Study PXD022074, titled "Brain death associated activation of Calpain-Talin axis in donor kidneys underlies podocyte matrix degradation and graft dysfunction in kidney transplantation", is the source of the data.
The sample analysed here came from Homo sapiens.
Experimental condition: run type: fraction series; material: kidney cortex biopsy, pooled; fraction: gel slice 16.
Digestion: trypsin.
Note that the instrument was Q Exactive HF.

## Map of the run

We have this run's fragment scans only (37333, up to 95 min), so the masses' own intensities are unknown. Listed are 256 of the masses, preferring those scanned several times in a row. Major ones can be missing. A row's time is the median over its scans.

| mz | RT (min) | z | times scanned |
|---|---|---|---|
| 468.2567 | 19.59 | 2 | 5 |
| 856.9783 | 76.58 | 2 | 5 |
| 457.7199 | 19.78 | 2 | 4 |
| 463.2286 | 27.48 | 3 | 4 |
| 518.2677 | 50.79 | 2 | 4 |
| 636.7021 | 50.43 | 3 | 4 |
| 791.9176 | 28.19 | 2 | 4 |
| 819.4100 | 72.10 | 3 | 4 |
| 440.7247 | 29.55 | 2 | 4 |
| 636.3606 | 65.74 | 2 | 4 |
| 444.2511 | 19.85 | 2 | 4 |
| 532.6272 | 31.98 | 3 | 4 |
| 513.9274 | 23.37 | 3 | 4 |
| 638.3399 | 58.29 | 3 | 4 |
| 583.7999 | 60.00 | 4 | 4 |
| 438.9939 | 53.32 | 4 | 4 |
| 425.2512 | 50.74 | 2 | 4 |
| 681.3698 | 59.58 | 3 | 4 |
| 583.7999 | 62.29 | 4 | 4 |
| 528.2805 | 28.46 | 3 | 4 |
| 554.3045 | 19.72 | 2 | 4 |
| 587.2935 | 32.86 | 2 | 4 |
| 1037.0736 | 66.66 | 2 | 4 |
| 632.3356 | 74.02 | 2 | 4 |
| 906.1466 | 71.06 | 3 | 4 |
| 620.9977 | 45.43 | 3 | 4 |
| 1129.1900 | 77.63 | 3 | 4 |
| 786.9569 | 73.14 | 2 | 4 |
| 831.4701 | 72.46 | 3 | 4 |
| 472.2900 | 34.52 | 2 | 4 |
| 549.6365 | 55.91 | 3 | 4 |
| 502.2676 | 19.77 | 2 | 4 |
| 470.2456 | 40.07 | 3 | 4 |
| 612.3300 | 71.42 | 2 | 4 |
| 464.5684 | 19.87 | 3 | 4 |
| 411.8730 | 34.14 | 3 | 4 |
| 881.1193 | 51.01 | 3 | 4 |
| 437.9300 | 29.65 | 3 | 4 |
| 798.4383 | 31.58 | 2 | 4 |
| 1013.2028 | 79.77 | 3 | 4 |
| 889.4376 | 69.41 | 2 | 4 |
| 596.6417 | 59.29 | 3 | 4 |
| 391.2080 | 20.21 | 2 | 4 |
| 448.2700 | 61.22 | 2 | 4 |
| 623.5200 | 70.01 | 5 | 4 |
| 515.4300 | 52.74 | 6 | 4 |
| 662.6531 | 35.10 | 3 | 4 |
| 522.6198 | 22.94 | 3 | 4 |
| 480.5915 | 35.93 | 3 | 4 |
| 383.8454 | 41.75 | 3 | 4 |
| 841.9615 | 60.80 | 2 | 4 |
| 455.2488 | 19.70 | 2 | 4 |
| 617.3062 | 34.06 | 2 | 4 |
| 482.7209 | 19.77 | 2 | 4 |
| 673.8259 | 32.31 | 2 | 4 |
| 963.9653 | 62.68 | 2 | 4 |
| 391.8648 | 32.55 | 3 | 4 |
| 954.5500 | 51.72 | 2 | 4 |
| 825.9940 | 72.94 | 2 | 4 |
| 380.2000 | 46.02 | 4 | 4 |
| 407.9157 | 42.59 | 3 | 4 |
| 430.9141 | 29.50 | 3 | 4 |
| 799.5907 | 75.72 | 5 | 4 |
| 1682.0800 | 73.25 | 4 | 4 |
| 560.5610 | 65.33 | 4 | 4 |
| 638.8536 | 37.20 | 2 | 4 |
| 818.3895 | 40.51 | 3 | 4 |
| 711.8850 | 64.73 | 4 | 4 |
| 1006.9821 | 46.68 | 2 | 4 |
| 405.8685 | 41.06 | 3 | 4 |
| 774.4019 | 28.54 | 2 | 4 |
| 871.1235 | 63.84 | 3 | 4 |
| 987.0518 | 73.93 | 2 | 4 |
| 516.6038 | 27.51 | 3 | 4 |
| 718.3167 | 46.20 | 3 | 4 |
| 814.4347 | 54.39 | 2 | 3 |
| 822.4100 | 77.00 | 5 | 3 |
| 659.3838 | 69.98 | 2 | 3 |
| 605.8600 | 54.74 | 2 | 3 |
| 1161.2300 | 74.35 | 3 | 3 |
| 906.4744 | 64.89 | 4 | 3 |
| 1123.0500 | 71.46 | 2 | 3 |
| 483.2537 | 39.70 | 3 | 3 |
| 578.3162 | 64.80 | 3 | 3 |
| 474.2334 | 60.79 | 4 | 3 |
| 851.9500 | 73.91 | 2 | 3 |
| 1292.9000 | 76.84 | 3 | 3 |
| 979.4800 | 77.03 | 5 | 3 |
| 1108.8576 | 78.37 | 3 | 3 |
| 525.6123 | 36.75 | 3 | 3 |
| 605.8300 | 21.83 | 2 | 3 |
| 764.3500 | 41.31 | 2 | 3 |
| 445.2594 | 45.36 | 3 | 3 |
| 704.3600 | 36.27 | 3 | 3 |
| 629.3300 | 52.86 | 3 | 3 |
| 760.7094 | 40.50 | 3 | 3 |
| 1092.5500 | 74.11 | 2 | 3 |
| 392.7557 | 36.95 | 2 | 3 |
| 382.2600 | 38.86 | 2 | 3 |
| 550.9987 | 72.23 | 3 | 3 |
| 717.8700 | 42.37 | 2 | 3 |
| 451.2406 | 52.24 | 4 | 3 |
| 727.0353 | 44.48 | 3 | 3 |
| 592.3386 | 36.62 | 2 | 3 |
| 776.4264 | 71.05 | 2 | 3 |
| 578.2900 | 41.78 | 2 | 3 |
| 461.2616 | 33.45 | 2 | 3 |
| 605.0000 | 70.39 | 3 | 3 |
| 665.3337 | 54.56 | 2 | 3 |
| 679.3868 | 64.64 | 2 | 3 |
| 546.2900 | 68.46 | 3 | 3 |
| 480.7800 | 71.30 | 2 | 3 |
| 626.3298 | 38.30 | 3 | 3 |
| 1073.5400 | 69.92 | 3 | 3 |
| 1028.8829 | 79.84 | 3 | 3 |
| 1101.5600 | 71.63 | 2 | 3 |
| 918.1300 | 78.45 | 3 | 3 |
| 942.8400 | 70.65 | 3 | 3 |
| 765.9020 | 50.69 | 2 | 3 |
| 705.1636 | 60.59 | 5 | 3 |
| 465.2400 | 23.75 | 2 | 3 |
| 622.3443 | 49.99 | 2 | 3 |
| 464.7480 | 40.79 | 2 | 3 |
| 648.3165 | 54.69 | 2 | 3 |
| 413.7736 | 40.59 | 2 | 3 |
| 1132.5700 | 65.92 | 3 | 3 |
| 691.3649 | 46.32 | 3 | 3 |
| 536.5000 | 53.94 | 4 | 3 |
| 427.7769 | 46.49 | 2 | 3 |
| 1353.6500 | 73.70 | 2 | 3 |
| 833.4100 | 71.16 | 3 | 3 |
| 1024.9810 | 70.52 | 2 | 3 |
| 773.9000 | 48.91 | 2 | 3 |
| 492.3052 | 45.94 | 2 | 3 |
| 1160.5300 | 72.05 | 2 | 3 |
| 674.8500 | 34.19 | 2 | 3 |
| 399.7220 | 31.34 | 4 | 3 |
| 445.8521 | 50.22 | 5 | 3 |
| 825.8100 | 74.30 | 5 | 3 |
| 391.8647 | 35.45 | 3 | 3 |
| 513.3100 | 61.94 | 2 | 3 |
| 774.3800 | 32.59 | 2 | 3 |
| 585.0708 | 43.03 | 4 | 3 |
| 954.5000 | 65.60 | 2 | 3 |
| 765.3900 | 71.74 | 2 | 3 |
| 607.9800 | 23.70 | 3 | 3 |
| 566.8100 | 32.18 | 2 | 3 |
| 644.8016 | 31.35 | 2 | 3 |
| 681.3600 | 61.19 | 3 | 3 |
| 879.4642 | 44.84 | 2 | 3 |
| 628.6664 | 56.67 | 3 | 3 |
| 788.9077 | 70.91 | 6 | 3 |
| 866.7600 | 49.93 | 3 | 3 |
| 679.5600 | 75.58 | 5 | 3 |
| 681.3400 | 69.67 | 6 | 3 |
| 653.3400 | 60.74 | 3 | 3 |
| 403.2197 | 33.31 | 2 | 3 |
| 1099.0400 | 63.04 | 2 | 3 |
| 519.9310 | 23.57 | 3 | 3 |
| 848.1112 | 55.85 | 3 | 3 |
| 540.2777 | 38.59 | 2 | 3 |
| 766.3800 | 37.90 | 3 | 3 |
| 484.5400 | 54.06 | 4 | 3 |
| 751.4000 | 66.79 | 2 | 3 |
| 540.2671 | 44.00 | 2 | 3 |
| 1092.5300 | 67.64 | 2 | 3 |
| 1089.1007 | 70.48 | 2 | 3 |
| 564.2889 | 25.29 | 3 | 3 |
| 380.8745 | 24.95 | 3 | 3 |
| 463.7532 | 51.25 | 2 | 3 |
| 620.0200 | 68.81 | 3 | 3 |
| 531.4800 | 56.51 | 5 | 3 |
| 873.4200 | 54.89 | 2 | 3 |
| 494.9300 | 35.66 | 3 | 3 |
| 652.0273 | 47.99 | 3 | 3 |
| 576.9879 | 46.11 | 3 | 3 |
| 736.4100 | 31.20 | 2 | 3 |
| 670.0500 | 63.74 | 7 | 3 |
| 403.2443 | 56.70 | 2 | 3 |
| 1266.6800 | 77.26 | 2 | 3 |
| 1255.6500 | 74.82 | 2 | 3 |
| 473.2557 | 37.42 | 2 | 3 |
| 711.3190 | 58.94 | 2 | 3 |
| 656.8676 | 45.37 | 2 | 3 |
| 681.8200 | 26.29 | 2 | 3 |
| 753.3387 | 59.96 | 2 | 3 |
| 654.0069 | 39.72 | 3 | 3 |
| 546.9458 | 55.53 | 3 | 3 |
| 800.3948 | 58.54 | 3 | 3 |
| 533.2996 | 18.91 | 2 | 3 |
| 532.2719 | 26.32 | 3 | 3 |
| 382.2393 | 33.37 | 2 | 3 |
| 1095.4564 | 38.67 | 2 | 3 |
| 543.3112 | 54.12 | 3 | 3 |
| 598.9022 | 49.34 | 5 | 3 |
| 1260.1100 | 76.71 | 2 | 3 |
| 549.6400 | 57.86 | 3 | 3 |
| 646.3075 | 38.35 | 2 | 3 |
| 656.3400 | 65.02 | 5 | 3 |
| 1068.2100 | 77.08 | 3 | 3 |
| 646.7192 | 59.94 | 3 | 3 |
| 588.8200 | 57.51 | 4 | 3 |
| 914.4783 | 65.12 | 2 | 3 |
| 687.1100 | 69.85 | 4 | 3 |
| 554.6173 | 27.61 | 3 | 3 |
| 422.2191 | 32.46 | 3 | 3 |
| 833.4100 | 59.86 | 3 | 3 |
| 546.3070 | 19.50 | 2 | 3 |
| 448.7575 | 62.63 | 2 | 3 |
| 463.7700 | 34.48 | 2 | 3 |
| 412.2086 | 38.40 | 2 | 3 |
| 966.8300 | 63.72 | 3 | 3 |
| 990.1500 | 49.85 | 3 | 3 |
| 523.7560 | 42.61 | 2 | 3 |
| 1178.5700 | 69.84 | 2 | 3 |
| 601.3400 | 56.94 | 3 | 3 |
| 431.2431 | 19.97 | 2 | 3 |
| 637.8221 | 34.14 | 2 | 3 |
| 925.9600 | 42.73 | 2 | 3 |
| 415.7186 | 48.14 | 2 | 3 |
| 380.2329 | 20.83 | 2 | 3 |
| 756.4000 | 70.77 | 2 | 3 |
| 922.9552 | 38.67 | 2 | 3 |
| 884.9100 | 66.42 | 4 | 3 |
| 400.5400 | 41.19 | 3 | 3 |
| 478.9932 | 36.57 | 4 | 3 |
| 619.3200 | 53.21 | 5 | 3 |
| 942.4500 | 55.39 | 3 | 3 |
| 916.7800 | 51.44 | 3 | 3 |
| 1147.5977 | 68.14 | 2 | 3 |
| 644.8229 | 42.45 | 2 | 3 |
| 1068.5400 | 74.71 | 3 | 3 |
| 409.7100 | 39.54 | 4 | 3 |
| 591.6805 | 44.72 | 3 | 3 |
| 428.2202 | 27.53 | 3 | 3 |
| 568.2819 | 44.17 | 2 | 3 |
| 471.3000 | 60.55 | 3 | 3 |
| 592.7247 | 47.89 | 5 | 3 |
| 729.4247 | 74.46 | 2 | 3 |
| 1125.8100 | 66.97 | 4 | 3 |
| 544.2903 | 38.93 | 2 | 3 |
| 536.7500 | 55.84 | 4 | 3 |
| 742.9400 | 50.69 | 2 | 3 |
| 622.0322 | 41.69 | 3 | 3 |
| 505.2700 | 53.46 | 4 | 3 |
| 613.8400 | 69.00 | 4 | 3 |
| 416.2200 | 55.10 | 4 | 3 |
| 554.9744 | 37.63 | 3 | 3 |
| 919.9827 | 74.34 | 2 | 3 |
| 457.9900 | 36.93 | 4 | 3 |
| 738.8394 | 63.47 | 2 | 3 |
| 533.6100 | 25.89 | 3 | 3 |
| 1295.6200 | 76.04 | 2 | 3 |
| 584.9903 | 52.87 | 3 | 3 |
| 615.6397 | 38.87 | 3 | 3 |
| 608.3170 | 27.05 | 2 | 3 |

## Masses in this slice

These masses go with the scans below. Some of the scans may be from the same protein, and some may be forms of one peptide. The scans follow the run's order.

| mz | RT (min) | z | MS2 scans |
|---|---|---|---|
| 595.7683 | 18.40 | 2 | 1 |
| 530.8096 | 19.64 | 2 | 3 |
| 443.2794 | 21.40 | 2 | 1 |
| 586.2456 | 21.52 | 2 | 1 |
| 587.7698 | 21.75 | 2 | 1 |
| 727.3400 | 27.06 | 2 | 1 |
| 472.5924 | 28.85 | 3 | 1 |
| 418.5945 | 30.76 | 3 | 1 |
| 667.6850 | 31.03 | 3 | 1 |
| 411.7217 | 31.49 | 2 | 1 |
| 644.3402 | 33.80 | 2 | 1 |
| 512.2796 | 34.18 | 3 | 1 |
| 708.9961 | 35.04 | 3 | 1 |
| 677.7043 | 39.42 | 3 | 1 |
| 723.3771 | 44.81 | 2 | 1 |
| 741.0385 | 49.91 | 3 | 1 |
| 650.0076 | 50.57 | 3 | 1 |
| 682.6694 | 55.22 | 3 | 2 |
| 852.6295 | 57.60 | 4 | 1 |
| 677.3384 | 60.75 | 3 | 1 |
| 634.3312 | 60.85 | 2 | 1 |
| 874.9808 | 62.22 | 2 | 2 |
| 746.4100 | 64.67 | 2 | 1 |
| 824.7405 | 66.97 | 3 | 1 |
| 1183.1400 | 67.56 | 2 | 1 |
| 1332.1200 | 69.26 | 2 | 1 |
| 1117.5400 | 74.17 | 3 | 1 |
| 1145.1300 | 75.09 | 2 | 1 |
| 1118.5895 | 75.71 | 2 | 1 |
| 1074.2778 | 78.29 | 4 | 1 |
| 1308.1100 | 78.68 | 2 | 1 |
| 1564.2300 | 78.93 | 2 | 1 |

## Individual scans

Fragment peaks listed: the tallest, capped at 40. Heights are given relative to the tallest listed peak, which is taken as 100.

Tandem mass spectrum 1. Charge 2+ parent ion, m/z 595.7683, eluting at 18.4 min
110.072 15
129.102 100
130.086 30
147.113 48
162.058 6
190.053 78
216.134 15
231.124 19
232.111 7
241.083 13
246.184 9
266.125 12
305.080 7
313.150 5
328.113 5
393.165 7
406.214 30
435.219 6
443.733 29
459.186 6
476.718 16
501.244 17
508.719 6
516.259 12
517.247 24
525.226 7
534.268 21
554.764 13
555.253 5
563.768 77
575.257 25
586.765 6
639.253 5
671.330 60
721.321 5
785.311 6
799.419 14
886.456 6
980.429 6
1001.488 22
Identified fragments:
- y1 +K, 147.11
- y2 +V, 246.18
- y3 +C(cam), 406.21
- y4 +Q, 534.27
- y5 +H, 671.33
- y6 +K, 799.42
- y7 +S, 886.46
- y7^2, 443.73
- y8 +D, 1001.49
- y8^2, 501.24
- b1 +(ac)-M(ox), 190.05
- b2 +D, 305.08
- b6^2, 393.17
- y1-H2O, 129.10
- y1-NH3, 130.09
- y4-H2O, 516.26
- y4-NH3, 517.25
- y7-NH3^2, 435.22
- b2-CH4SO, 241.08
- b3-CH4SO, 328.11
- b5-H2O, 639.25
- b8-CH4SO, 980.43
- a1, 162.06
- precursor-CH4SO^2, 563.77
- precursor-H2O^2, 586.77
- internal SK, 216.13
- internal HQ, 266.13
- internal HQC(cam)V, 525.23
- imm. H, 110.07
Possible peptides:
  (ac)-M(ox)DSKHQC(cam)VK, 0.99

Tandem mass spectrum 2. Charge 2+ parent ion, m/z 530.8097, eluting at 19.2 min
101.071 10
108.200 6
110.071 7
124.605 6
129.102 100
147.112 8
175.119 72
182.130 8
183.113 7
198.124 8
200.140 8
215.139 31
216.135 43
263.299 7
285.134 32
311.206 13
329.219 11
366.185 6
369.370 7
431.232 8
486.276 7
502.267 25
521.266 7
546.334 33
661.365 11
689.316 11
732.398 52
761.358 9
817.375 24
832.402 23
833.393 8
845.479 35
Identified fragments:
- y1 +R, 175.12
- y5, 546.33
- y6 +D, 661.37
- y7 +A, 732.40
- y8 +I, 845.48
- b2 +SK, 216.14
- b3 +I, 329.22
- b2-H2O, 198.12
- b3-H2O, 311.21
Possible peptides:
  SKIADGSVKR, 0.99

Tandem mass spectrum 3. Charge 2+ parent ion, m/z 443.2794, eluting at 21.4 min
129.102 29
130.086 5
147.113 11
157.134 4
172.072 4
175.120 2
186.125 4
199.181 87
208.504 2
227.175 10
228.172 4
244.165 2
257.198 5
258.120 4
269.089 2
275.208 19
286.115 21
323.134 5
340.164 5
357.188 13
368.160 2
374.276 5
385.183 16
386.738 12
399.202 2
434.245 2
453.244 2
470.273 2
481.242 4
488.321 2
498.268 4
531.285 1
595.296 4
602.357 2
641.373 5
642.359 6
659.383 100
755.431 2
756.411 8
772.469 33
Identified fragments:
- y1 +K, 147.11
- y2 +K, 275.21
- y3 +V, 374.28
- y4 +N, 488.32
- y5 +N, 602.36
- y6 +G, 659.38
- y7 +I, 772.47
- y7^2, 386.74
- b2 +II, 227.18
- y1-H2O, 129.10
- y1-NH3, 130.09
- y2-H2O, 257.20
- y6-NH3, 642.36
- a2, 199.18
- internal GN, 172.07
- internal VK, 228.17
- internal GNN, 286.12
- internal GNNV, 385.18
- internal IGNN, 399.20
Possible peptides:
  IIGNNVKK, 0.99

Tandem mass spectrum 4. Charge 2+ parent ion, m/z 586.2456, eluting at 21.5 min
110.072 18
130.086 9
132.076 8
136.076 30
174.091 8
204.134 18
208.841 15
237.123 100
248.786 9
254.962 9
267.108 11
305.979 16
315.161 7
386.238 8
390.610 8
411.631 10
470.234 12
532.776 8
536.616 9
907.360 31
Identified fragments:
- y2 +GK, 204.13
- y4 +HE, 470.23
- y7 +NC(cam)Y, 907.36
- y1-NH3, 130.09
- y3-H2O, 315.16
- a2, 237.12
- internal HE, 267.11
- imm. H, 110.07
- imm. Y, 136.08
Possible peptides:
  TYNC(cam)YHEGK, 0.90

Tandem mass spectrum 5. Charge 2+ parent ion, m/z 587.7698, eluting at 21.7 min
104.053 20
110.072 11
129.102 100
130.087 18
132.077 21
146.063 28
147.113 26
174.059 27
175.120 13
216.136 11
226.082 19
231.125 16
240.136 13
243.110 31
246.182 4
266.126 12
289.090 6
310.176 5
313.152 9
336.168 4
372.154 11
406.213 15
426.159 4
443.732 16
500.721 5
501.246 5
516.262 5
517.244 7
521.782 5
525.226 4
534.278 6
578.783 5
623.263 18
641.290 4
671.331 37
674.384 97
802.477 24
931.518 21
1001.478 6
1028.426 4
Compared with scan 1, this peptide measures about 16.00 Da lighter. Recurring here: scan 1's y1, y2, y3, y4, y5, y7^2, y8 and y8^2. Moved by the same mass: scan 1's b1 to 174.06.
Identified fragments:
- y1 +K, 147.11
- y2 +V, 246.18
- y3 +C(cam), 406.21
- y4 +Q, 534.28
- y5 +H, 671.33
- y5^2, 336.17
- y7^2 +SK, 443.73
- y8 +D, 1001.48
- y8^2, 501.25
- b1 +(ac)-M, 174.06
- b8, 1028.43
- y1-H2O, 129.10
- y1-NH3, 130.09
- y4-H2O, 516.26
- y4-NH3, 517.24
- b5-H2O, 623.26
- a1, 146.06
- internal HQC(cam), 426.16
- internal HQC(cam)V, 525.23
- imm. M, 104.05
- imm. H, 110.07
Possible peptides:
  (ac)-MDSKHQC(cam)VK, 0.99
Another precursor seems to contribute: NQEKPSTLTR, 2+, precursor 587.31. Ions: y1 175.12, b2 243.11, b3 372.15, y6 674.38, y7 802.48, y8 931.52

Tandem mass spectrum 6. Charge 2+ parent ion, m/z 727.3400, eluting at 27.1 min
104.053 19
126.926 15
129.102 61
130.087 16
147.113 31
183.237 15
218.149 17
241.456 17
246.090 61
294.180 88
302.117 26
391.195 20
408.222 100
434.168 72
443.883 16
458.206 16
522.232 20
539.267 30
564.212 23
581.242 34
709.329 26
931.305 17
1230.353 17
Identified fragments: no assignments
Possible peptides: unknown

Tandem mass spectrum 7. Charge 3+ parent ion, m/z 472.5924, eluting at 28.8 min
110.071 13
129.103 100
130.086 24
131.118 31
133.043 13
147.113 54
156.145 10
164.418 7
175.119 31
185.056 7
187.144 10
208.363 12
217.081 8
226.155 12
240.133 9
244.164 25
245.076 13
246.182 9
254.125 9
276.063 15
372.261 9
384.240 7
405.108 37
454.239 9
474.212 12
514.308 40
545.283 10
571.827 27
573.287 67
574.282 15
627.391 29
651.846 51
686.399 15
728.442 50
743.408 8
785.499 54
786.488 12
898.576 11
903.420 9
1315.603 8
Identified fragments:
- y1 +K, 147.11
- y3 +PK, 372.26
- y7, 785.50
- y8 +I, 898.58
- y9^2 +E, 514.31
- y10^2 +D, 571.83
- y11^2 +C(cam), 651.85
- y1-H2O, 129.10
- y1-NH3, 130.09
- internal C(cam)DE, 405.11
- imm. C(cam), 133.04
Possible peptides:
  IC(cam)DEITGRVPKK, 0.98

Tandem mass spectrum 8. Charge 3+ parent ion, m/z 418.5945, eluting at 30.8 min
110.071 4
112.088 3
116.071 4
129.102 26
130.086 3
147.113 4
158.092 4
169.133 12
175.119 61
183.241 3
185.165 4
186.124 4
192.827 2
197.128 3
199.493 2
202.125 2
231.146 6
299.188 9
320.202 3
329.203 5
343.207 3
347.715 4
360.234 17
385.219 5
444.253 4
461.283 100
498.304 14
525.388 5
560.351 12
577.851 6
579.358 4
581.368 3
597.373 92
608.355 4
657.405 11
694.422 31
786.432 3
Identified fragments:
- y1 +R, 175.12
- y3 +GK, 360.23
- y4 +T, 461.28
- y4^2, 231.15
- y5 +V, 560.35
- y6 +P, 657.41
- y6^2, 329.20
- y10^2, 577.85
- b5, 597.37
- b5^2, 299.19
- b6 +P, 694.42
- b6^2, 347.72
- y1-NH3, 158.09
- y3-NH3, 343.21
- y4-NH3, 444.25
- y6-H2O^2, 320.20
- b5-H2O, 579.36
- a2, 185.17
- internal PV-CO, 169.13
- internal GK, 186.12
- internal PV, 197.13
- internal RLD, 385.22
- internal IRLD, 498.30
- imm. R-NH3, 112.09
Possible peptides:
  VIRLDPVTGKR, 0.99

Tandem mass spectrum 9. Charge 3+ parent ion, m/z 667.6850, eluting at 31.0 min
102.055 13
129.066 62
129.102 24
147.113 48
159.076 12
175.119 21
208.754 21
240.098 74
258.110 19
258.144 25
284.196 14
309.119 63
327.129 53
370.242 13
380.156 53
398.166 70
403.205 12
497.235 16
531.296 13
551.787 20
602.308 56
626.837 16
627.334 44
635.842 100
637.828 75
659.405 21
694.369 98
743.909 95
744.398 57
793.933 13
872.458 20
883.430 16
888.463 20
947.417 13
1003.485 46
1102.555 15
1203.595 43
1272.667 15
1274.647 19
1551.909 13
Identified fragments:
- y1 +R, 175.12
- y3 +NN, 403.21
- y4 +K, 531.30
- y5 +K, 659.41
- y7 +ND, 888.46
- y8 +D, 1003.49
- y9 +V, 1102.56
- y9^2, 551.79
- y10 +T, 1203.60
- y10^2, 602.31
- y11 +A, 1274.65
- y11^2, 637.83
- y12^2 +L, 694.37
- y13^2 +V, 743.91
- y16^2 +SAV, 872.46
- b2 +EQ, 258.11
- b2-H2O, 240.10
- b3-H2O, 327.13
- b4-H2O, 398.17
- b5-H2O, 497.24
- a1, 102.06
- internal SA, 159.08
- internal SAV, 258.14
- internal VLA, 284.20
Possible peptides:
  EQSAVVLATVDNDKKNNR, 0.99

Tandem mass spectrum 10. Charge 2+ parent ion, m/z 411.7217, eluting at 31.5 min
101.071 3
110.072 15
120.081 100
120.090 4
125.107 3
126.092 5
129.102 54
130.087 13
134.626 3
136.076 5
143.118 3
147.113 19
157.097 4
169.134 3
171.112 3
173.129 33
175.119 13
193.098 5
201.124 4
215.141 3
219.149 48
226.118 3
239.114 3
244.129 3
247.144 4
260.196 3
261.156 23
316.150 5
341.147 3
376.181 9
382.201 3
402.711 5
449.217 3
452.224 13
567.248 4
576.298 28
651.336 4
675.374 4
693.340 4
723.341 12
Identified fragments:
- y1 +K, 147.11
- y2 +N, 261.16
- y3 +D, 376.18
- y5 +SI, 576.30
- b2 +FV, 247.14
- y1-H2O, 129.10
- y1-NH3, 130.09
- y2-NH3, 244.13
- a2, 219.15
- internal SI-CO, 173.13
- internal SI, 201.12
- internal SID, 316.15
- imm. F, 120.08
Possible peptides:
  FVSIDNK, 0.98

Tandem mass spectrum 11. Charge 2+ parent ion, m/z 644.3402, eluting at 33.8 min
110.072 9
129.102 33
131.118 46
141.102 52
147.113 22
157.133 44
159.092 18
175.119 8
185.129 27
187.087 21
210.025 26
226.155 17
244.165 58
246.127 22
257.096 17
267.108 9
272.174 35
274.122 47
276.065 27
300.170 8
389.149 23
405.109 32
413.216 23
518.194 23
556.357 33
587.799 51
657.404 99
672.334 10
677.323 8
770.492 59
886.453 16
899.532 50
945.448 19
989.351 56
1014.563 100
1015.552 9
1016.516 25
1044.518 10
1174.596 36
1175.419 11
Compared with scan 7, this peptide measures about 128.09 Da lighter. Recurring here: that scan's y1. Shifted by that mass, divided by the ion's charge: that scan's y3 to 244.17 (y2 here), y7 to 657.40 (y6 here), y8 to 770.49 (y7 here), y11^2 to 587.80 (y10^2 here).
Identified fragments:
- y1 +K, 147.11
- y2 +P, 244.17
- y5 +GRV, 556.36
- y6 +T, 657.40
- y7 +I, 770.49
- y8 +E, 899.53
- y9 +D, 1014.56
- y10 +C(cam), 1174.60
- y10^2, 587.80
- b2 +IC(cam), 274.12
- b3 +D, 389.15
- b4 +E, 518.19
- b8, 945.45
- b9 +V, 1044.52
- y1-H2O, 129.10
- y2-H2O, 226.16
- a2, 246.13
- a9, 1016.52
- internal C(cam)D, 276.07
- internal C(cam)DE, 405.11
Possible peptides:
  IC(cam)DEITGRVPK, 0.99

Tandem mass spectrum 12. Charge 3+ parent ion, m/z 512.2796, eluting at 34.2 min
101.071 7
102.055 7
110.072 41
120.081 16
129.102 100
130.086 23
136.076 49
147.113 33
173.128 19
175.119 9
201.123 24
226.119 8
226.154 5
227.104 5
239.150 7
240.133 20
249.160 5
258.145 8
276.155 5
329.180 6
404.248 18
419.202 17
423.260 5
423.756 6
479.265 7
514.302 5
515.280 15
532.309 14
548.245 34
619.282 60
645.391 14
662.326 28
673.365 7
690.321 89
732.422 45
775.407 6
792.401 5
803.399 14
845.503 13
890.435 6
Identified fragments:
- y1 +K, 147.11
- y2 +E, 276.16
- y3 +K, 404.25
- y4 +Q, 532.31
- y5 +I, 645.39
- y6 +S, 732.42
- y7 +L, 845.50
- y7^2, 423.26
- b3 +RFD, 419.20
- b4 +E, 548.25
- b5 +A, 619.28
- b6 +A, 690.32
- b7 +L, 803.40
- b8 +S, 890.44
- y1-H2O, 129.10
- y1-NH3, 130.09
- y2-H2O, 258.15
- y4-H2O, 514.30
- y4-NH3, 515.28
- a6, 662.33
- a7, 775.41
- internal LS-CO, 173.13
- internal LS, 201.12
- internal SIQ, 329.18
- imm. Q, 101.07
- imm. E, 102.06
- imm. F, 120.08
Possible peptides:
  RFDEAALSIQKEK, 0.99

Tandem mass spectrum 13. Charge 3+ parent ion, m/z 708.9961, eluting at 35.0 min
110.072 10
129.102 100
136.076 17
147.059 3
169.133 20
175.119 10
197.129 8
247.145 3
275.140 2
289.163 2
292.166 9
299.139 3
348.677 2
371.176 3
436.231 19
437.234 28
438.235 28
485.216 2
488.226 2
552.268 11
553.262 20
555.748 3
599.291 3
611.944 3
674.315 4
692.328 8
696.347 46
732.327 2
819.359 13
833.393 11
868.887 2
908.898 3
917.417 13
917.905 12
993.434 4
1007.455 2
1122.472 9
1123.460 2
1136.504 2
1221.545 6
Identified fragments:
- y1 +R, 175.12
- y2 +N, 289.16
- y3 +F, 436.23
- y4 +Y, 599.29
- y5 +P, 696.35
- y5^2, 348.68
- y7 +C(cam)H, 993.43
- y8 +E, 1122.47
- y9 +V, 1221.55
- y11^2 +NQ, 732.33
- y12^2 +C(pam), 819.36
- y13^2 +V, 868.89
- y14^2 +P, 917.42
- y14^3, 611.94
- b2 +YK, 292.17
- y14-NH3^2, 908.90
- b2-NH3, 275.14
- internal PV-CO, 169.13
- internal PV, 197.13
- internal PVC(pam), 371.18
- internal PVC(pam)N, 485.22
- imm. H, 110.07
- imm. Y, 136.08
Possible peptides:
  YKPVC(pam)NQVEC(cam)HPYFNR, 0.90

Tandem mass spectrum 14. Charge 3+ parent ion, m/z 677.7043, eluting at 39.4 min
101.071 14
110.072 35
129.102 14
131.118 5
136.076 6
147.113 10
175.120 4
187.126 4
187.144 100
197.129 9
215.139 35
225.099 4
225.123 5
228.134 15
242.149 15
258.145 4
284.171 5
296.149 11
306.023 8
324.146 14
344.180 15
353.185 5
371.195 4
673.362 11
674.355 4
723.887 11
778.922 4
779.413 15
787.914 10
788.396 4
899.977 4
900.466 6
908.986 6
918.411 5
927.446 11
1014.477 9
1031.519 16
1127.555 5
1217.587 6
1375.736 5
Identified fragments:
- y1 +K, 147.11
- y12, 1375.74
- y13^2 +A, 723.89
- y14^2 +Q, 787.91
- y16^2 +EI, 908.99
- b2 +TI, 215.14
- b3 +E, 344.18
- y1-H2O, 129.10
- y2-H2O, 258.15
- y14-H2O^2, 778.92
- y14-NH3^2, 779.41
- y16-H2O^2, 899.98
- y16-NH3^2, 900.47
- b2-H2O, 197.13
- a2, 187.14
- internal IQ, 242.15
- imm. Q, 101.07
Possible peptides:
  TIEIQATNALDEKSKLEK, 0.90

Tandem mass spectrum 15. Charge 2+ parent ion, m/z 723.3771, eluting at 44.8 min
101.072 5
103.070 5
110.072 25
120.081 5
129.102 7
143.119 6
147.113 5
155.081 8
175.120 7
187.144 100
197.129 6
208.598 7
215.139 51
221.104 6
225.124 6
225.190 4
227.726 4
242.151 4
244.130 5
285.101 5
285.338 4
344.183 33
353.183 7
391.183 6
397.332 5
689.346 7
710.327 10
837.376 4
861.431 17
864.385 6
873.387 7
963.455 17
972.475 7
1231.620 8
Relative to scan 14, the neutral mass is about 585.35 Da lighter. Shared peaks include scan 14's b2, b3 and y1.
Identified fragments:
- y1 +K, 147.11
- y3 +DE, 391.18
- y6 +NAL, 689.35
- y8 +AT, 861.43
- y11 +EIQ, 1231.62
- b2 +TI, 215.14
- b3 +E, 344.18
- y1-H2O, 129.10
- y9-NH3, 972.48
- b2-H2O, 197.13
- a2, 187.14
- internal IQ, 242.15
- imm. Q, 101.07
Possible peptides:
  TIEIQATNALDEK, 0.99

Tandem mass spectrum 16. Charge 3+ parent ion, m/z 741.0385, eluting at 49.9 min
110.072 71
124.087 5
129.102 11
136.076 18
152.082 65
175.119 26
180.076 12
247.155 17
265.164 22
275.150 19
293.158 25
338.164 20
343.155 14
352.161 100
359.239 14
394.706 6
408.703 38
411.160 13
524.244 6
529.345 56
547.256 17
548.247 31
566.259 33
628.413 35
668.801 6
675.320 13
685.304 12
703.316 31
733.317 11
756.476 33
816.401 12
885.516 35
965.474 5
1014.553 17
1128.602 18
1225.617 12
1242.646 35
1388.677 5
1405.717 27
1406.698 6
Identified fragments:
- y1 +R, 175.12
- y3 +AI, 359.24
- y5 +GL, 529.35
- y6 +V, 628.41
- y7 +Q, 756.48
- y8 +E, 885.52
- y9 +E, 1014.55
- y10 +N, 1128.60
- y11 +N, 1242.65
- y12 +Y, 1405.72
- b1 +(ac)-H, 180.08
- b2 +I, 293.16
- b5 +DSA, 566.26
- b6 +H, 703.32
- b6^2, 352.16
- b7 +L, 816.40
- b7^2, 408.70
- b9^2 +YN, 547.26
- b11^2 +NE, 668.80
- b12^2 +E, 733.32
- y11-NH3, 1225.62
- y12-NH3, 1388.68
- b2-H2O, 275.15
- b5-H2O, 548.25
- b6-H2O, 685.30
- b6-H2O^2, 343.16
- a1, 152.08
- a2, 265.16
- a6, 675.32
- internal DSAH, 411.16
- imm. H, 110.07
- imm. Y, 136.08
Possible peptides:
  (ac)-HIDSAHLYNNEEQVGLAIR, 0.85

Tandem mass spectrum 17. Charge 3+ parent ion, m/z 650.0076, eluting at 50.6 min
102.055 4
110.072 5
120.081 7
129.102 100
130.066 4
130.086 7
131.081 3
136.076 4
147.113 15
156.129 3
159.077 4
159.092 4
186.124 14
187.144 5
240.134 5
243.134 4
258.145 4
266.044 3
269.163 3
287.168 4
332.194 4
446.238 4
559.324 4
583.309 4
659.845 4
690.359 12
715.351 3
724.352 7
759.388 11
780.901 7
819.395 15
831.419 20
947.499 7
Identified fragments:
- y1 +K, 147.11
- y3 +GQ, 332.19
- y4 +N, 446.24
- y5 +L, 559.32
- y6 +M, 690.36
- y7 +E, 819.40
- y8 +K, 947.50
- y11^2 +ELE, 659.85
- y12^2 +E, 724.35
- y13^2 +I, 780.90
- y14^2 +T, 831.42
- b2 +TG, 159.08
- b3 +K, 287.17
- b7, 759.39
- y1-H2O, 129.10
- y1-NH3, 130.09
- y2-NH3, 258.15
- y12-H2O^2, 715.35
- b3-H2O, 269.16
- a2, 131.08
- internal GK, 186.12
- internal IE, 243.13
- imm. E, 102.06
Possible peptides:
  TGKTIEELEKEMLNGQK, 0.99

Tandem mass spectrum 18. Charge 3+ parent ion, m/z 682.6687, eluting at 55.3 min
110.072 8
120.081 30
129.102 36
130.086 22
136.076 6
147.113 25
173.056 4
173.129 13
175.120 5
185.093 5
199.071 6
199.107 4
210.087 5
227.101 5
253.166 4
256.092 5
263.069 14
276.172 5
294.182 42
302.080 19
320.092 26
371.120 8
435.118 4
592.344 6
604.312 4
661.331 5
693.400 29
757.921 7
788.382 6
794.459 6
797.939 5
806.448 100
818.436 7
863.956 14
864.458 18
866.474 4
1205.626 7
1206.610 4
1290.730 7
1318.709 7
Identified fragments:
- y1 +K, 147.11
- y2 +F, 294.18
- y6, 592.34
- y8 +PE, 818.44
- y13^2, 693.40
- y14^2 +E, 757.92
- y15^2 +P, 806.45
- y16^2 +D, 863.96
- b2 +DG, 173.06
- b3 +M(ox), 320.09
- b4 +D, 435.12
- y1-H2O, 129.10
- y1-NH3, 130.09
- y2-H2O, 276.17
- y15-NH3^2, 797.94
- b3-CH4SO, 256.09
- b3-H2O, 302.08
- b4-CH4SO, 371.12
- internal PE-CO, 199.11
- internal PE, 227.10
- internal M(ox)D, 263.07
- imm. F, 120.08
- y16^2 isotope, 864.46
Possible peptides:
  DGM(ox)DPEGLLRQPEAGGIFK, 0.99

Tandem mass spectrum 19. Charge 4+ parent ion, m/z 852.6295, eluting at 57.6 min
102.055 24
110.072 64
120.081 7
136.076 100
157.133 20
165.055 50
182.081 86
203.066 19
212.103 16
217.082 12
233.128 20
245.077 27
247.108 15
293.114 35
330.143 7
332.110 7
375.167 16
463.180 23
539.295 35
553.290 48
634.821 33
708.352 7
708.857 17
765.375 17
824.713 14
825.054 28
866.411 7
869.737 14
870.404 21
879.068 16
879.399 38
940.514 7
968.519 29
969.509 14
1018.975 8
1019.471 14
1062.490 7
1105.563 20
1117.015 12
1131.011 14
Identified fragments:
- y1 +Y, 182.08
- b9, 968.52
- b10 +H, 1105.56
- b10^2, 553.29
- b11^2 +Y, 634.82
- b12^2 +F, 708.35
- b13^2 +N, 765.38
- b15^2 +SD, 866.41
- b18^2 +SFA, 1018.98
- b19^2 +S, 1062.49
- b20^2 +H, 1131.01
- b22^3 +PN, 824.71
- b23^3 +Y, 879.07
- y2-H2O, 293.11
- a2, 157.13
- a9, 940.51
- internal SD, 203.07
- internal PN, 212.10
- internal DE-CO, 217.08
- internal DE, 245.08
- internal SDE, 332.11
- internal PNY, 375.17
- internal PYSD, 463.18
- imm. E, 102.06
- imm. H, 110.07
- imm. F, 120.08
- imm. Y, 136.08
- b22^3 isotope, 825.05
- b23^3 isotope, 879.40
- b18^2 isotope, 1019.47
Possible peptides:
  AIDGLDRNLHYFNSDSFASHPNYPYSDEY, 0.90

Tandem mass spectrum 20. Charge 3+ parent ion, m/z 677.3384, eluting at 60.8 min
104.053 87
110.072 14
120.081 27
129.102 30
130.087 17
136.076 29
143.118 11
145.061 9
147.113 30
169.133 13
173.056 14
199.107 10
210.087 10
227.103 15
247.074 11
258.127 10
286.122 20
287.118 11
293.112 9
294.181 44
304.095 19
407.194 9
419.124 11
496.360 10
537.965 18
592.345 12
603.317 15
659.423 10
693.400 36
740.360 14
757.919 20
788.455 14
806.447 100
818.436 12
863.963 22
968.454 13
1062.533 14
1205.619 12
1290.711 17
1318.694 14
Relative to scan 18, this peptide measures about 15.99 Da lighter. Shared peaks include scan 18's y1, y2, y6, y8, y13^2, y14^2, y15^2 and y16^2. Shifted by that mass: scan 18's b3 to 304.10, b4 to 419.12.
Identified fragments:
- y1 +K, 147.11
- y2 +F, 294.18
- y6, 592.35
- y8 +PE, 818.44
- y13^2, 693.40
- y14^2 +E, 757.92
- y15^2 +P, 806.45
- y16^2 +D, 863.96
- b2 +DG, 173.06
- b3 +M, 304.10
- b4 +D, 419.12
- y1-H2O, 129.10
- y1-NH3, 130.09
- a2, 145.06
- internal PE-CO, 199.11
- internal PE, 227.10
- internal MD, 247.07
- imm. M, 104.05
- imm. F, 120.08
Possible peptides:
  DGMDPEGLLRQPEAGGIFK, 0.99

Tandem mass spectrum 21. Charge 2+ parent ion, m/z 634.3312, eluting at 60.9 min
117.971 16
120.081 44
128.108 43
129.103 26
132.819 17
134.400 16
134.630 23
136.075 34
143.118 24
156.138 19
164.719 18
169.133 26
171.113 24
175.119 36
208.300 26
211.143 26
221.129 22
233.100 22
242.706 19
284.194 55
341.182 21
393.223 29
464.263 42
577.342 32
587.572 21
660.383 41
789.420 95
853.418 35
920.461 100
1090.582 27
Identified fragments:
- y1 +R, 175.12
- y3 +FA, 393.22
- y4 +A, 464.26
- y5 +I, 577.34
- y7 +EM(ox), 853.42
- b2 +LG, 171.11
- b3 +L, 284.19
- y6-CH4SO, 660.38
- y7-CH4SO, 789.42
- y8-CH4SO, 920.46
- a2, 143.12
- imm. F, 120.08
Possible peptides:
  LGLMEM(ox)IAFAR, 0.98

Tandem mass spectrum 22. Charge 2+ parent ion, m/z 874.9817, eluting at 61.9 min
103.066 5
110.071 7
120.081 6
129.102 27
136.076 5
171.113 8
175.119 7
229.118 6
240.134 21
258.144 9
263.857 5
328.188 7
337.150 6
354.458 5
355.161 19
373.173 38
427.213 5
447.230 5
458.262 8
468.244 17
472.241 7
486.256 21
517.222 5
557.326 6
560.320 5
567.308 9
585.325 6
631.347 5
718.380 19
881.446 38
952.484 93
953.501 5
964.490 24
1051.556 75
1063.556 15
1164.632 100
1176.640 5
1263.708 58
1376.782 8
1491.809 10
Identified fragments:
- y1 +R, 175.12
- y4 +GSQ, 447.23
- y5 +L, 560.32
- y6 +A, 631.35
- y7 +S, 718.38
- y8 +Y, 881.45
- y9 +A, 952.48
- y10 +V, 1051.56
- y11 +L, 1164.63
- y12 +V, 1263.71
- y13 +I, 1376.78
- y14 +D, 1491.81
- b2 +(ac)-SK, 258.14
- b3 +D, 373.17
- b4 +I, 486.26
- b5 +V, 585.33
- b2-H2O, 240.13
- b3-H2O, 355.16
- b4-H2O, 468.24
- b5-H2O, 567.31
- a4, 458.26
- a5, 557.33
- internal VA, 171.11
- internal DI, 229.12
- internal DIV, 328.19
- imm. Y, 136.08
Possible peptides:
  (ac)-SKDIVLVAYSALGSQR, 0.85
  SK(ac)DIVLVAYSALGSQR, 0.05

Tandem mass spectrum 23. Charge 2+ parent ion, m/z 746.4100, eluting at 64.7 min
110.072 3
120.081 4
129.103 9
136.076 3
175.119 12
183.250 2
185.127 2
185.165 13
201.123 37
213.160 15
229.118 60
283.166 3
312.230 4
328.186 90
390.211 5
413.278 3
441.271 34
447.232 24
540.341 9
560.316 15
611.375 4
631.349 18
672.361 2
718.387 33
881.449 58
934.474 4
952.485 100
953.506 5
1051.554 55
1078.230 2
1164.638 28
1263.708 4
Relative to scan 22, this peptide measures about 257.14 Da lighter. The peaks in common include scan 22's y5, y6, y7, y8, y9, y10, y11 and y12. Shifted by that mass: that scan's b4 to 229.12 (b2 here), b5 to 328.19 (b3 here).
Identified fragments:
- y1 +R, 175.12
- y3 +SQ, 390.21
- y4 +G, 447.23
- y5 +L, 560.32
- y6 +A, 631.35
- y7 +S, 718.39
- y8 +Y, 881.45
- y9 +A, 952.49
- y10 +V, 1051.55
- y11 +L, 1164.64
- y12 +V, 1263.71
- b2 +DI, 229.12
- b3 +V, 328.19
- b4 +L, 441.27
- b5 +V, 540.34
- b6 +A, 611.38
- y9-H2O, 934.47
- a2, 201.12
- a4, 413.28
- internal AL, 185.13
- internal IV-CO, 185.17
- internal IV, 213.16
- internal VLV, 312.23
- imm. Y, 136.08
Possible peptides:
  DIVLVAYSALGSQR, 0.99

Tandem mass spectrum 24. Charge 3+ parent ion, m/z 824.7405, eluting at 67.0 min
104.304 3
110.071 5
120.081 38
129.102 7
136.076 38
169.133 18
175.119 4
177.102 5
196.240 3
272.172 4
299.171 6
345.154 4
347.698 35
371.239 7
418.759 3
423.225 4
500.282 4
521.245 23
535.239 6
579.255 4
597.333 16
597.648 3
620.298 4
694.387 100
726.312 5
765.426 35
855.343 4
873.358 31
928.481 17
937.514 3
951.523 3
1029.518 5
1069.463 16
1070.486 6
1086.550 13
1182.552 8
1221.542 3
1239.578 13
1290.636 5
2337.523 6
Identified fragments:
- y1 +R, 175.12
- y2 +P, 272.17
- y3 +V, 371.24
- y4 +E, 500.28
- y5 +P, 597.33
- y5^2, 299.17
- y6 +P, 694.39
- y6^2, 347.70
- y7 +A, 765.43
- y8 +Y, 928.48
- y9 +T, 1029.52
- y10 +G, 1086.55
- y12 +GF, 1290.64
- b5, 579.26
- b6 +F, 726.31
- b7 +M(ox), 873.36
- b9 +PV, 1069.46
- b9^2, 535.24
- b10 +L, 1182.55
- b11 +G, 1239.58
- b11^2, 620.30
- b7-H2O, 855.34
- internal PPEV, 423.23
- imm. H, 110.07
- imm. F, 120.08
- imm. Y, 136.08
Possible peptides:
  (ac)-LNDGHFM(ox)PVLGFGTYAPPEVPR, 0.85

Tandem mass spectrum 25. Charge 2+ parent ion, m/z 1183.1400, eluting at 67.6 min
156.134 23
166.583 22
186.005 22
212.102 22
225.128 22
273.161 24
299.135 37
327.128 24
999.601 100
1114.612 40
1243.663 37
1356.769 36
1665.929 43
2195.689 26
Identified fragments:
- y9, 999.60
- y10 +D, 1114.61
- y11 +E, 1243.66
- y12 +L, 1356.77
- y15 +PVL, 1665.93
- internal PN, 212.10
- internal PNS, 299.14
- internal DPN, 327.13
Possible peptides:
  WVDPNSPVLLEDPVLC(cam)ALAKK as its M+1 isotope, 0.85

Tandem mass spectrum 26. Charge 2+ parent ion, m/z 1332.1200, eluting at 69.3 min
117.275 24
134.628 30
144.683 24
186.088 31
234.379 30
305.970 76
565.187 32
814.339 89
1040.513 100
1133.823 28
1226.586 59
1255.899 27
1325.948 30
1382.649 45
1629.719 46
Identified fragments:
- y7, 814.34
- y9 +LI, 1040.51
- y11 +AD, 1226.59
- y13 +GV, 1382.65
- y15 +SC(cam), 1629.72
- b2 +GQ, 186.09
Possible peptides:
  GQVSTATFLESC(cam)GVADLITTC(cam)YGGR, 0.90

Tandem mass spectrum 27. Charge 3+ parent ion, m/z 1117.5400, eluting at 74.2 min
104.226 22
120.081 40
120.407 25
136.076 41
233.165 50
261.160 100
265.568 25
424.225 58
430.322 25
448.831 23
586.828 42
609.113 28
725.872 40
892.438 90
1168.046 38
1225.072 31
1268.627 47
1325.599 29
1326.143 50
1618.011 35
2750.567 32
Identified fragments:
- y10^2, 586.83
- y12^2 +YD, 725.87
- y15^2 +AFD, 892.44
- y20^2, 1168.05
- y23^2 +DSL, 1325.60
- b2 +IF, 261.16
- b3 +Y, 424.23
- a2, 233.17
- imm. F, 120.08
- imm. Y, 136.08
Possible peptides:
  IFYYIDSLSYSVDAFDYDLQTGQISNRR as its M+1 isotope, 0.90

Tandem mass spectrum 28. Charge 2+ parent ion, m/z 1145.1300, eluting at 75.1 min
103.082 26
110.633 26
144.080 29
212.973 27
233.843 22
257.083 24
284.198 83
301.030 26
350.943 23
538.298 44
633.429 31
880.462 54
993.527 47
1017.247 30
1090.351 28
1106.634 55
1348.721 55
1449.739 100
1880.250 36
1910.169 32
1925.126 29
Identified fragments:
- y4, 538.30
- y7 +ENV, 880.46
- y8 +I, 993.53
- y9 +L, 1106.63
- y11 +NQ, 1348.72
- b3 +GII, 284.20
Possible peptides:
  GIILTDNLTNQLIENVSIYR, 0.90

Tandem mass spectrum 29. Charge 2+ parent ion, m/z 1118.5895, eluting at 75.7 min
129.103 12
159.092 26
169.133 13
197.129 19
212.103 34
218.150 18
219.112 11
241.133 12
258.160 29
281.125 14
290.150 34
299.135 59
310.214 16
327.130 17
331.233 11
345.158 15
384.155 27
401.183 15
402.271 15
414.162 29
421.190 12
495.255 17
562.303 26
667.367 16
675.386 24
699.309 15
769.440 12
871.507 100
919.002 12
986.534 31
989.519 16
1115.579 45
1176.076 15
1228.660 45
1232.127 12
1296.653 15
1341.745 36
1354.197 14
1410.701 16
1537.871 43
Identified fragments:
- y2 +AK, 218.15
- y3 +L, 331.23
- y4 +A, 402.27
- y5 +C(cam), 562.30
- y6 +L, 675.39
- y8 +PV, 871.51
- y9 +D, 986.53
- y10 +E, 1115.58
- y11 +L, 1228.66
- y12 +L, 1341.75
- y14 +PV, 1537.87
- y14^2, 769.44
- b3 +WVD, 401.18
- b6 +PNS, 699.31
- y1-H2O, 129.10
- a2, 258.16
- internal PV-CO, 169.13
- internal PV, 197.13
- internal PN, 212.10
- internal PNS-H2O, 281.13
- internal PNS, 299.14
- internal PVL, 310.21
- internal DPN, 327.13
- internal LC(cam)A, 345.16
- internal DPNS, 414.16
- internal PNSPV, 495.26
- internal PVLLED, 667.37
- imm. W, 159.09
Possible peptides:
  WVDPNSPVLLEDPVLC(cam)ALAK, 0.99

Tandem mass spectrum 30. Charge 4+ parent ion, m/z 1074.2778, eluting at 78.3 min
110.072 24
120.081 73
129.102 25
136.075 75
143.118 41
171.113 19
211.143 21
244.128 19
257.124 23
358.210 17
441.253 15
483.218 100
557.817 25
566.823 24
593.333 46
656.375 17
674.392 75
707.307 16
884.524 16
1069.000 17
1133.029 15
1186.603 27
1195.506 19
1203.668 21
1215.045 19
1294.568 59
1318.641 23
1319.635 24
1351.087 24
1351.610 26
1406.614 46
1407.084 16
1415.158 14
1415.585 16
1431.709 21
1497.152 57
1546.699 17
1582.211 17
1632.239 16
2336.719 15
Identified fragments:
- y2 +HT, 257.12
- y4 +PE, 483.22
- y6 +SH, 707.31
- y10, 1195.51
- y19^2, 1133.03
- y21^2 +C(cam)Y, 1294.57
- y22^2 +I, 1351.09
- y23^2 +Q, 1415.16
- y27^2, 1632.24
- b2 +GL, 171.11
- b6, 674.39
- b8 +PL, 884.52
- b10^2 +FT, 566.82
- b11 +A, 1203.67
- y23-NH3^2, 1406.61
- b6-H2O, 656.38
- b10-H2O^2, 557.82
- b11-H2O^2, 593.33
- a2, 143.12
- internal PL, 211.14
- internal DK, 244.13
- internal FPL, 358.21
- imm. H, 110.07
- imm. F, 120.08
- imm. Y, 136.08
Possible peptides:
  GLLDKFPLFTAVYQIC(cam)YESRPVQEMLSC(cam)LQSHPEHT, 0.90

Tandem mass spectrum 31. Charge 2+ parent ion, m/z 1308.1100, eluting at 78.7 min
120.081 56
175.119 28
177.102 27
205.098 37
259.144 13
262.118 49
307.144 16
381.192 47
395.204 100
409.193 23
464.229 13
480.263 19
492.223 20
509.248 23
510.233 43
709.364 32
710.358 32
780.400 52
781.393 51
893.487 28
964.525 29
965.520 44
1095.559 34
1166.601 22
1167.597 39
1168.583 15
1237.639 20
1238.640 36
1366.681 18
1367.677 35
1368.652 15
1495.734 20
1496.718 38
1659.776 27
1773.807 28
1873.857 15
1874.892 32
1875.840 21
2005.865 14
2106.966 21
Identified fragments:
- y1 +R, 175.12
- y3 +GY, 395.20
- y4 +N, 509.25
- y6 +SL, 709.36
- y7 +A, 780.40
- y8 +I, 893.49
- y9 +A, 964.53
- y10 +M, 1095.56
- y11 +A, 1166.60
- y12 +A, 1237.64
- y13 +E, 1366.68
- b2 +GF, 205.10
- b3 +G, 262.12
- b4 +F, 409.19
- b20, 2106.97
- y4-NH3, 492.22
- a2, 177.10
- a4, 381.19
- imm. F, 120.08
Possible peptides:
  GFGFVTM(ox)TNYDEAAMAIASLNGYR, 0.90

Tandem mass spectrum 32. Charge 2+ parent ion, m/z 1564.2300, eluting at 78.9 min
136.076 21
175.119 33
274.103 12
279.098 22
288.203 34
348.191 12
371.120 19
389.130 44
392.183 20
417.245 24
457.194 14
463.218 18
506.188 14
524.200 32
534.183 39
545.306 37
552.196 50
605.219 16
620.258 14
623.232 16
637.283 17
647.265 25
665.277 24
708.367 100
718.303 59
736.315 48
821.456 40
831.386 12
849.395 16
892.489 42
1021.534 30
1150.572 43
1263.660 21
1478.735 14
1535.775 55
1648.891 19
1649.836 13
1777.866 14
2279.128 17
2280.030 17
Identified fragments:
- y1 +R, 175.12
- y2 +I, 288.20
- y3 +E, 417.25
- y4 +Q, 545.31
- y5 +Y, 708.37
- y6 +I, 821.46
- y7 +A, 892.49
- y8 +E, 1021.53
- y9 +E, 1150.57
- y10 +I, 1263.66
- y12 +SQ, 1478.74
- y13 +G, 1535.78
- b3 +TGD, 274.10
- b4 +D, 389.13
- b5 +Y, 552.20
- b6 +I, 665.28
- b7 +A, 736.32
- b8 +I, 849.40
- b4-H2O, 371.12
- b5-H2O, 534.18
- b6-H2O, 647.27
- b7-H2O, 718.30
- b8-H2O, 831.39
- a5, 524.20
- a6, 637.28
- internal DY, 279.10
- internal YIA, 348.19
- internal DYI, 392.18
- internal DYIA, 463.22
- imm. Y, 136.08
Possible peptides:
  TGDDYIAIGADEEELGSQIEEAIYQEIR, 0.99

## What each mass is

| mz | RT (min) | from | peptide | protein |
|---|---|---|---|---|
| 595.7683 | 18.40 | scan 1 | (ac)-M(ox)DSKHQC(cam)VK | AKR1C3 |
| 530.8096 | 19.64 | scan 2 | SKIADGSVKR | AKR1C3 (or a close relative) |
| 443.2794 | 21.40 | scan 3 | IIGNNVKK | GPD1L |
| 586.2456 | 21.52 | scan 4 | TYNC(cam)YHEGK | RASSF4 |
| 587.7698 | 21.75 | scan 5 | (ac)-MDSKHQC(cam)VK | AKR1C3 |
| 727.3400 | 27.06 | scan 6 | unassigned | - |
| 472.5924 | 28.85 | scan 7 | IC(cam)DEITGRVPKK | GPD1L |
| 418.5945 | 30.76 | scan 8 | VIRLDPVTGKR | RGN |
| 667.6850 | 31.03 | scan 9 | EQSAVVLATVDNDKKNNR | RGN |
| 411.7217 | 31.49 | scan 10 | FVSIDNK | RNLS |
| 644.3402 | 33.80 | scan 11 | IC(cam)DEITGRVPK | GPD1L |
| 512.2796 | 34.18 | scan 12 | RFDEAALSIQKEK | NAPG |
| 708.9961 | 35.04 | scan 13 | YKPVC(pam)NQVEC(cam)HPYFNR | AKR1C3 |
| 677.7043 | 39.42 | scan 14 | TIEIQATNALDEKSKLEK | LZTFL1 |
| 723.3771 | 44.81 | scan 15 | TIEIQATNALDEK | LZTFL1 |
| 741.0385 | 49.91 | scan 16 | (ac)-HIDSAHLYNNEEQVGLAIR | AKR1C3 (or a close relative) |
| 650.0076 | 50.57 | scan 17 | TGKTIEELEKEMLNGQK | GPD1L |
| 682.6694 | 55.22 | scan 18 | DGM(ox)DPEGLLRQPEAGGIFK | RGN |
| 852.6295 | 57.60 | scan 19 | AIDGLDRNLHYFNSDSFASHPNYPYSDEY | AKR1C3 |
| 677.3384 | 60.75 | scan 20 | DGMDPEGLLRQPEAGGIFK | RGN |
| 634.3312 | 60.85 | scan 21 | LGLMEM(ox)IAFAR | GPD1L |
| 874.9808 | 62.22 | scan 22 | (ac)-SKDIVLVAYSALGSQR (site uncertain) | AKR1C3 (or a close relative) |
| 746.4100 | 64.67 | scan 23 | DIVLVAYSALGSQR | AKR1C3 (or a close relative) |
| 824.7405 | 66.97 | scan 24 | (ac)-LNDGHFM(ox)PVLGFGTYAPPEVPR | AKR1C3 (or a close relative) |
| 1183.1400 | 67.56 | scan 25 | WVDPNSPVLLEDPVLC(cam)ALAKK as its M+1 isotope | AKR1C3 (or a close relative) |
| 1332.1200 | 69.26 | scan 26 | GQVSTATFLESC(cam)GVADLITTC(cam)YGGR | GPD1L |
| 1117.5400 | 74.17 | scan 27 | IFYYIDSLSYSVDAFDYDLQTGQISNRR as its M+1 isotope | RGN |
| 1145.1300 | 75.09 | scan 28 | GIILTDNLTNQLIENVSIYR | LDLRAP1 |
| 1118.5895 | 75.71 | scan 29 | WVDPNSPVLLEDPVLC(cam)ALAK | AKR1C3 (or a close relative) |
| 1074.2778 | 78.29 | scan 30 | GLLDKFPLFTAVYQIC(cam)YESRPVQEMLSC(cam)LQSHPEHT | GPD1L |
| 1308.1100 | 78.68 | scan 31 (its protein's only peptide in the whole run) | GFGFVTM(ox)TNYDEAAMAIASLNGYR | ELAVL4 (or a close relative) (rests on one peptide) |
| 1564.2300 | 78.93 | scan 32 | TGDDYIAIGADEEELGSQIEEAIYQEIR | TCEA1 |

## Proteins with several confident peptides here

- Scans 1, 2, 5, 13, 16, 19, 22, 23, 24, 25 and 29: 10 peptides of Aldo-keto reductase family 1 member C3 (AKR1C3, P42330). These scans cover residues 1-31, 48-76, 184-199, 208-223, 227-247 and 295-323 of its 323 residues. 7 of the peptides could also come from a close relative.
- Scans 3, 7, 11, 17, 21, 26 and 30: 7 peptides of Glycerol-3-phosphate dehydrogenase 1-like protein (GPD1L, Q8N335). These scans cover residues 23-30, 103-114, 232-242, 247-271, 282-298 and 316-351 of its 351 residues.
- Scans 8, 9, 18, 20 and 27: 4 peptides of Regucalcin (RGN, Q15493). These scans cover residues 84-101, 164-191, 224-234 and 265-283 of its 299 residues.
- Scans 14 and 15: 2 peptides of Leucine zipper transcription factor-like protein 1 (LZTFL1, Q9NQ48). These scans cover residues 170-187 of its 299 residues.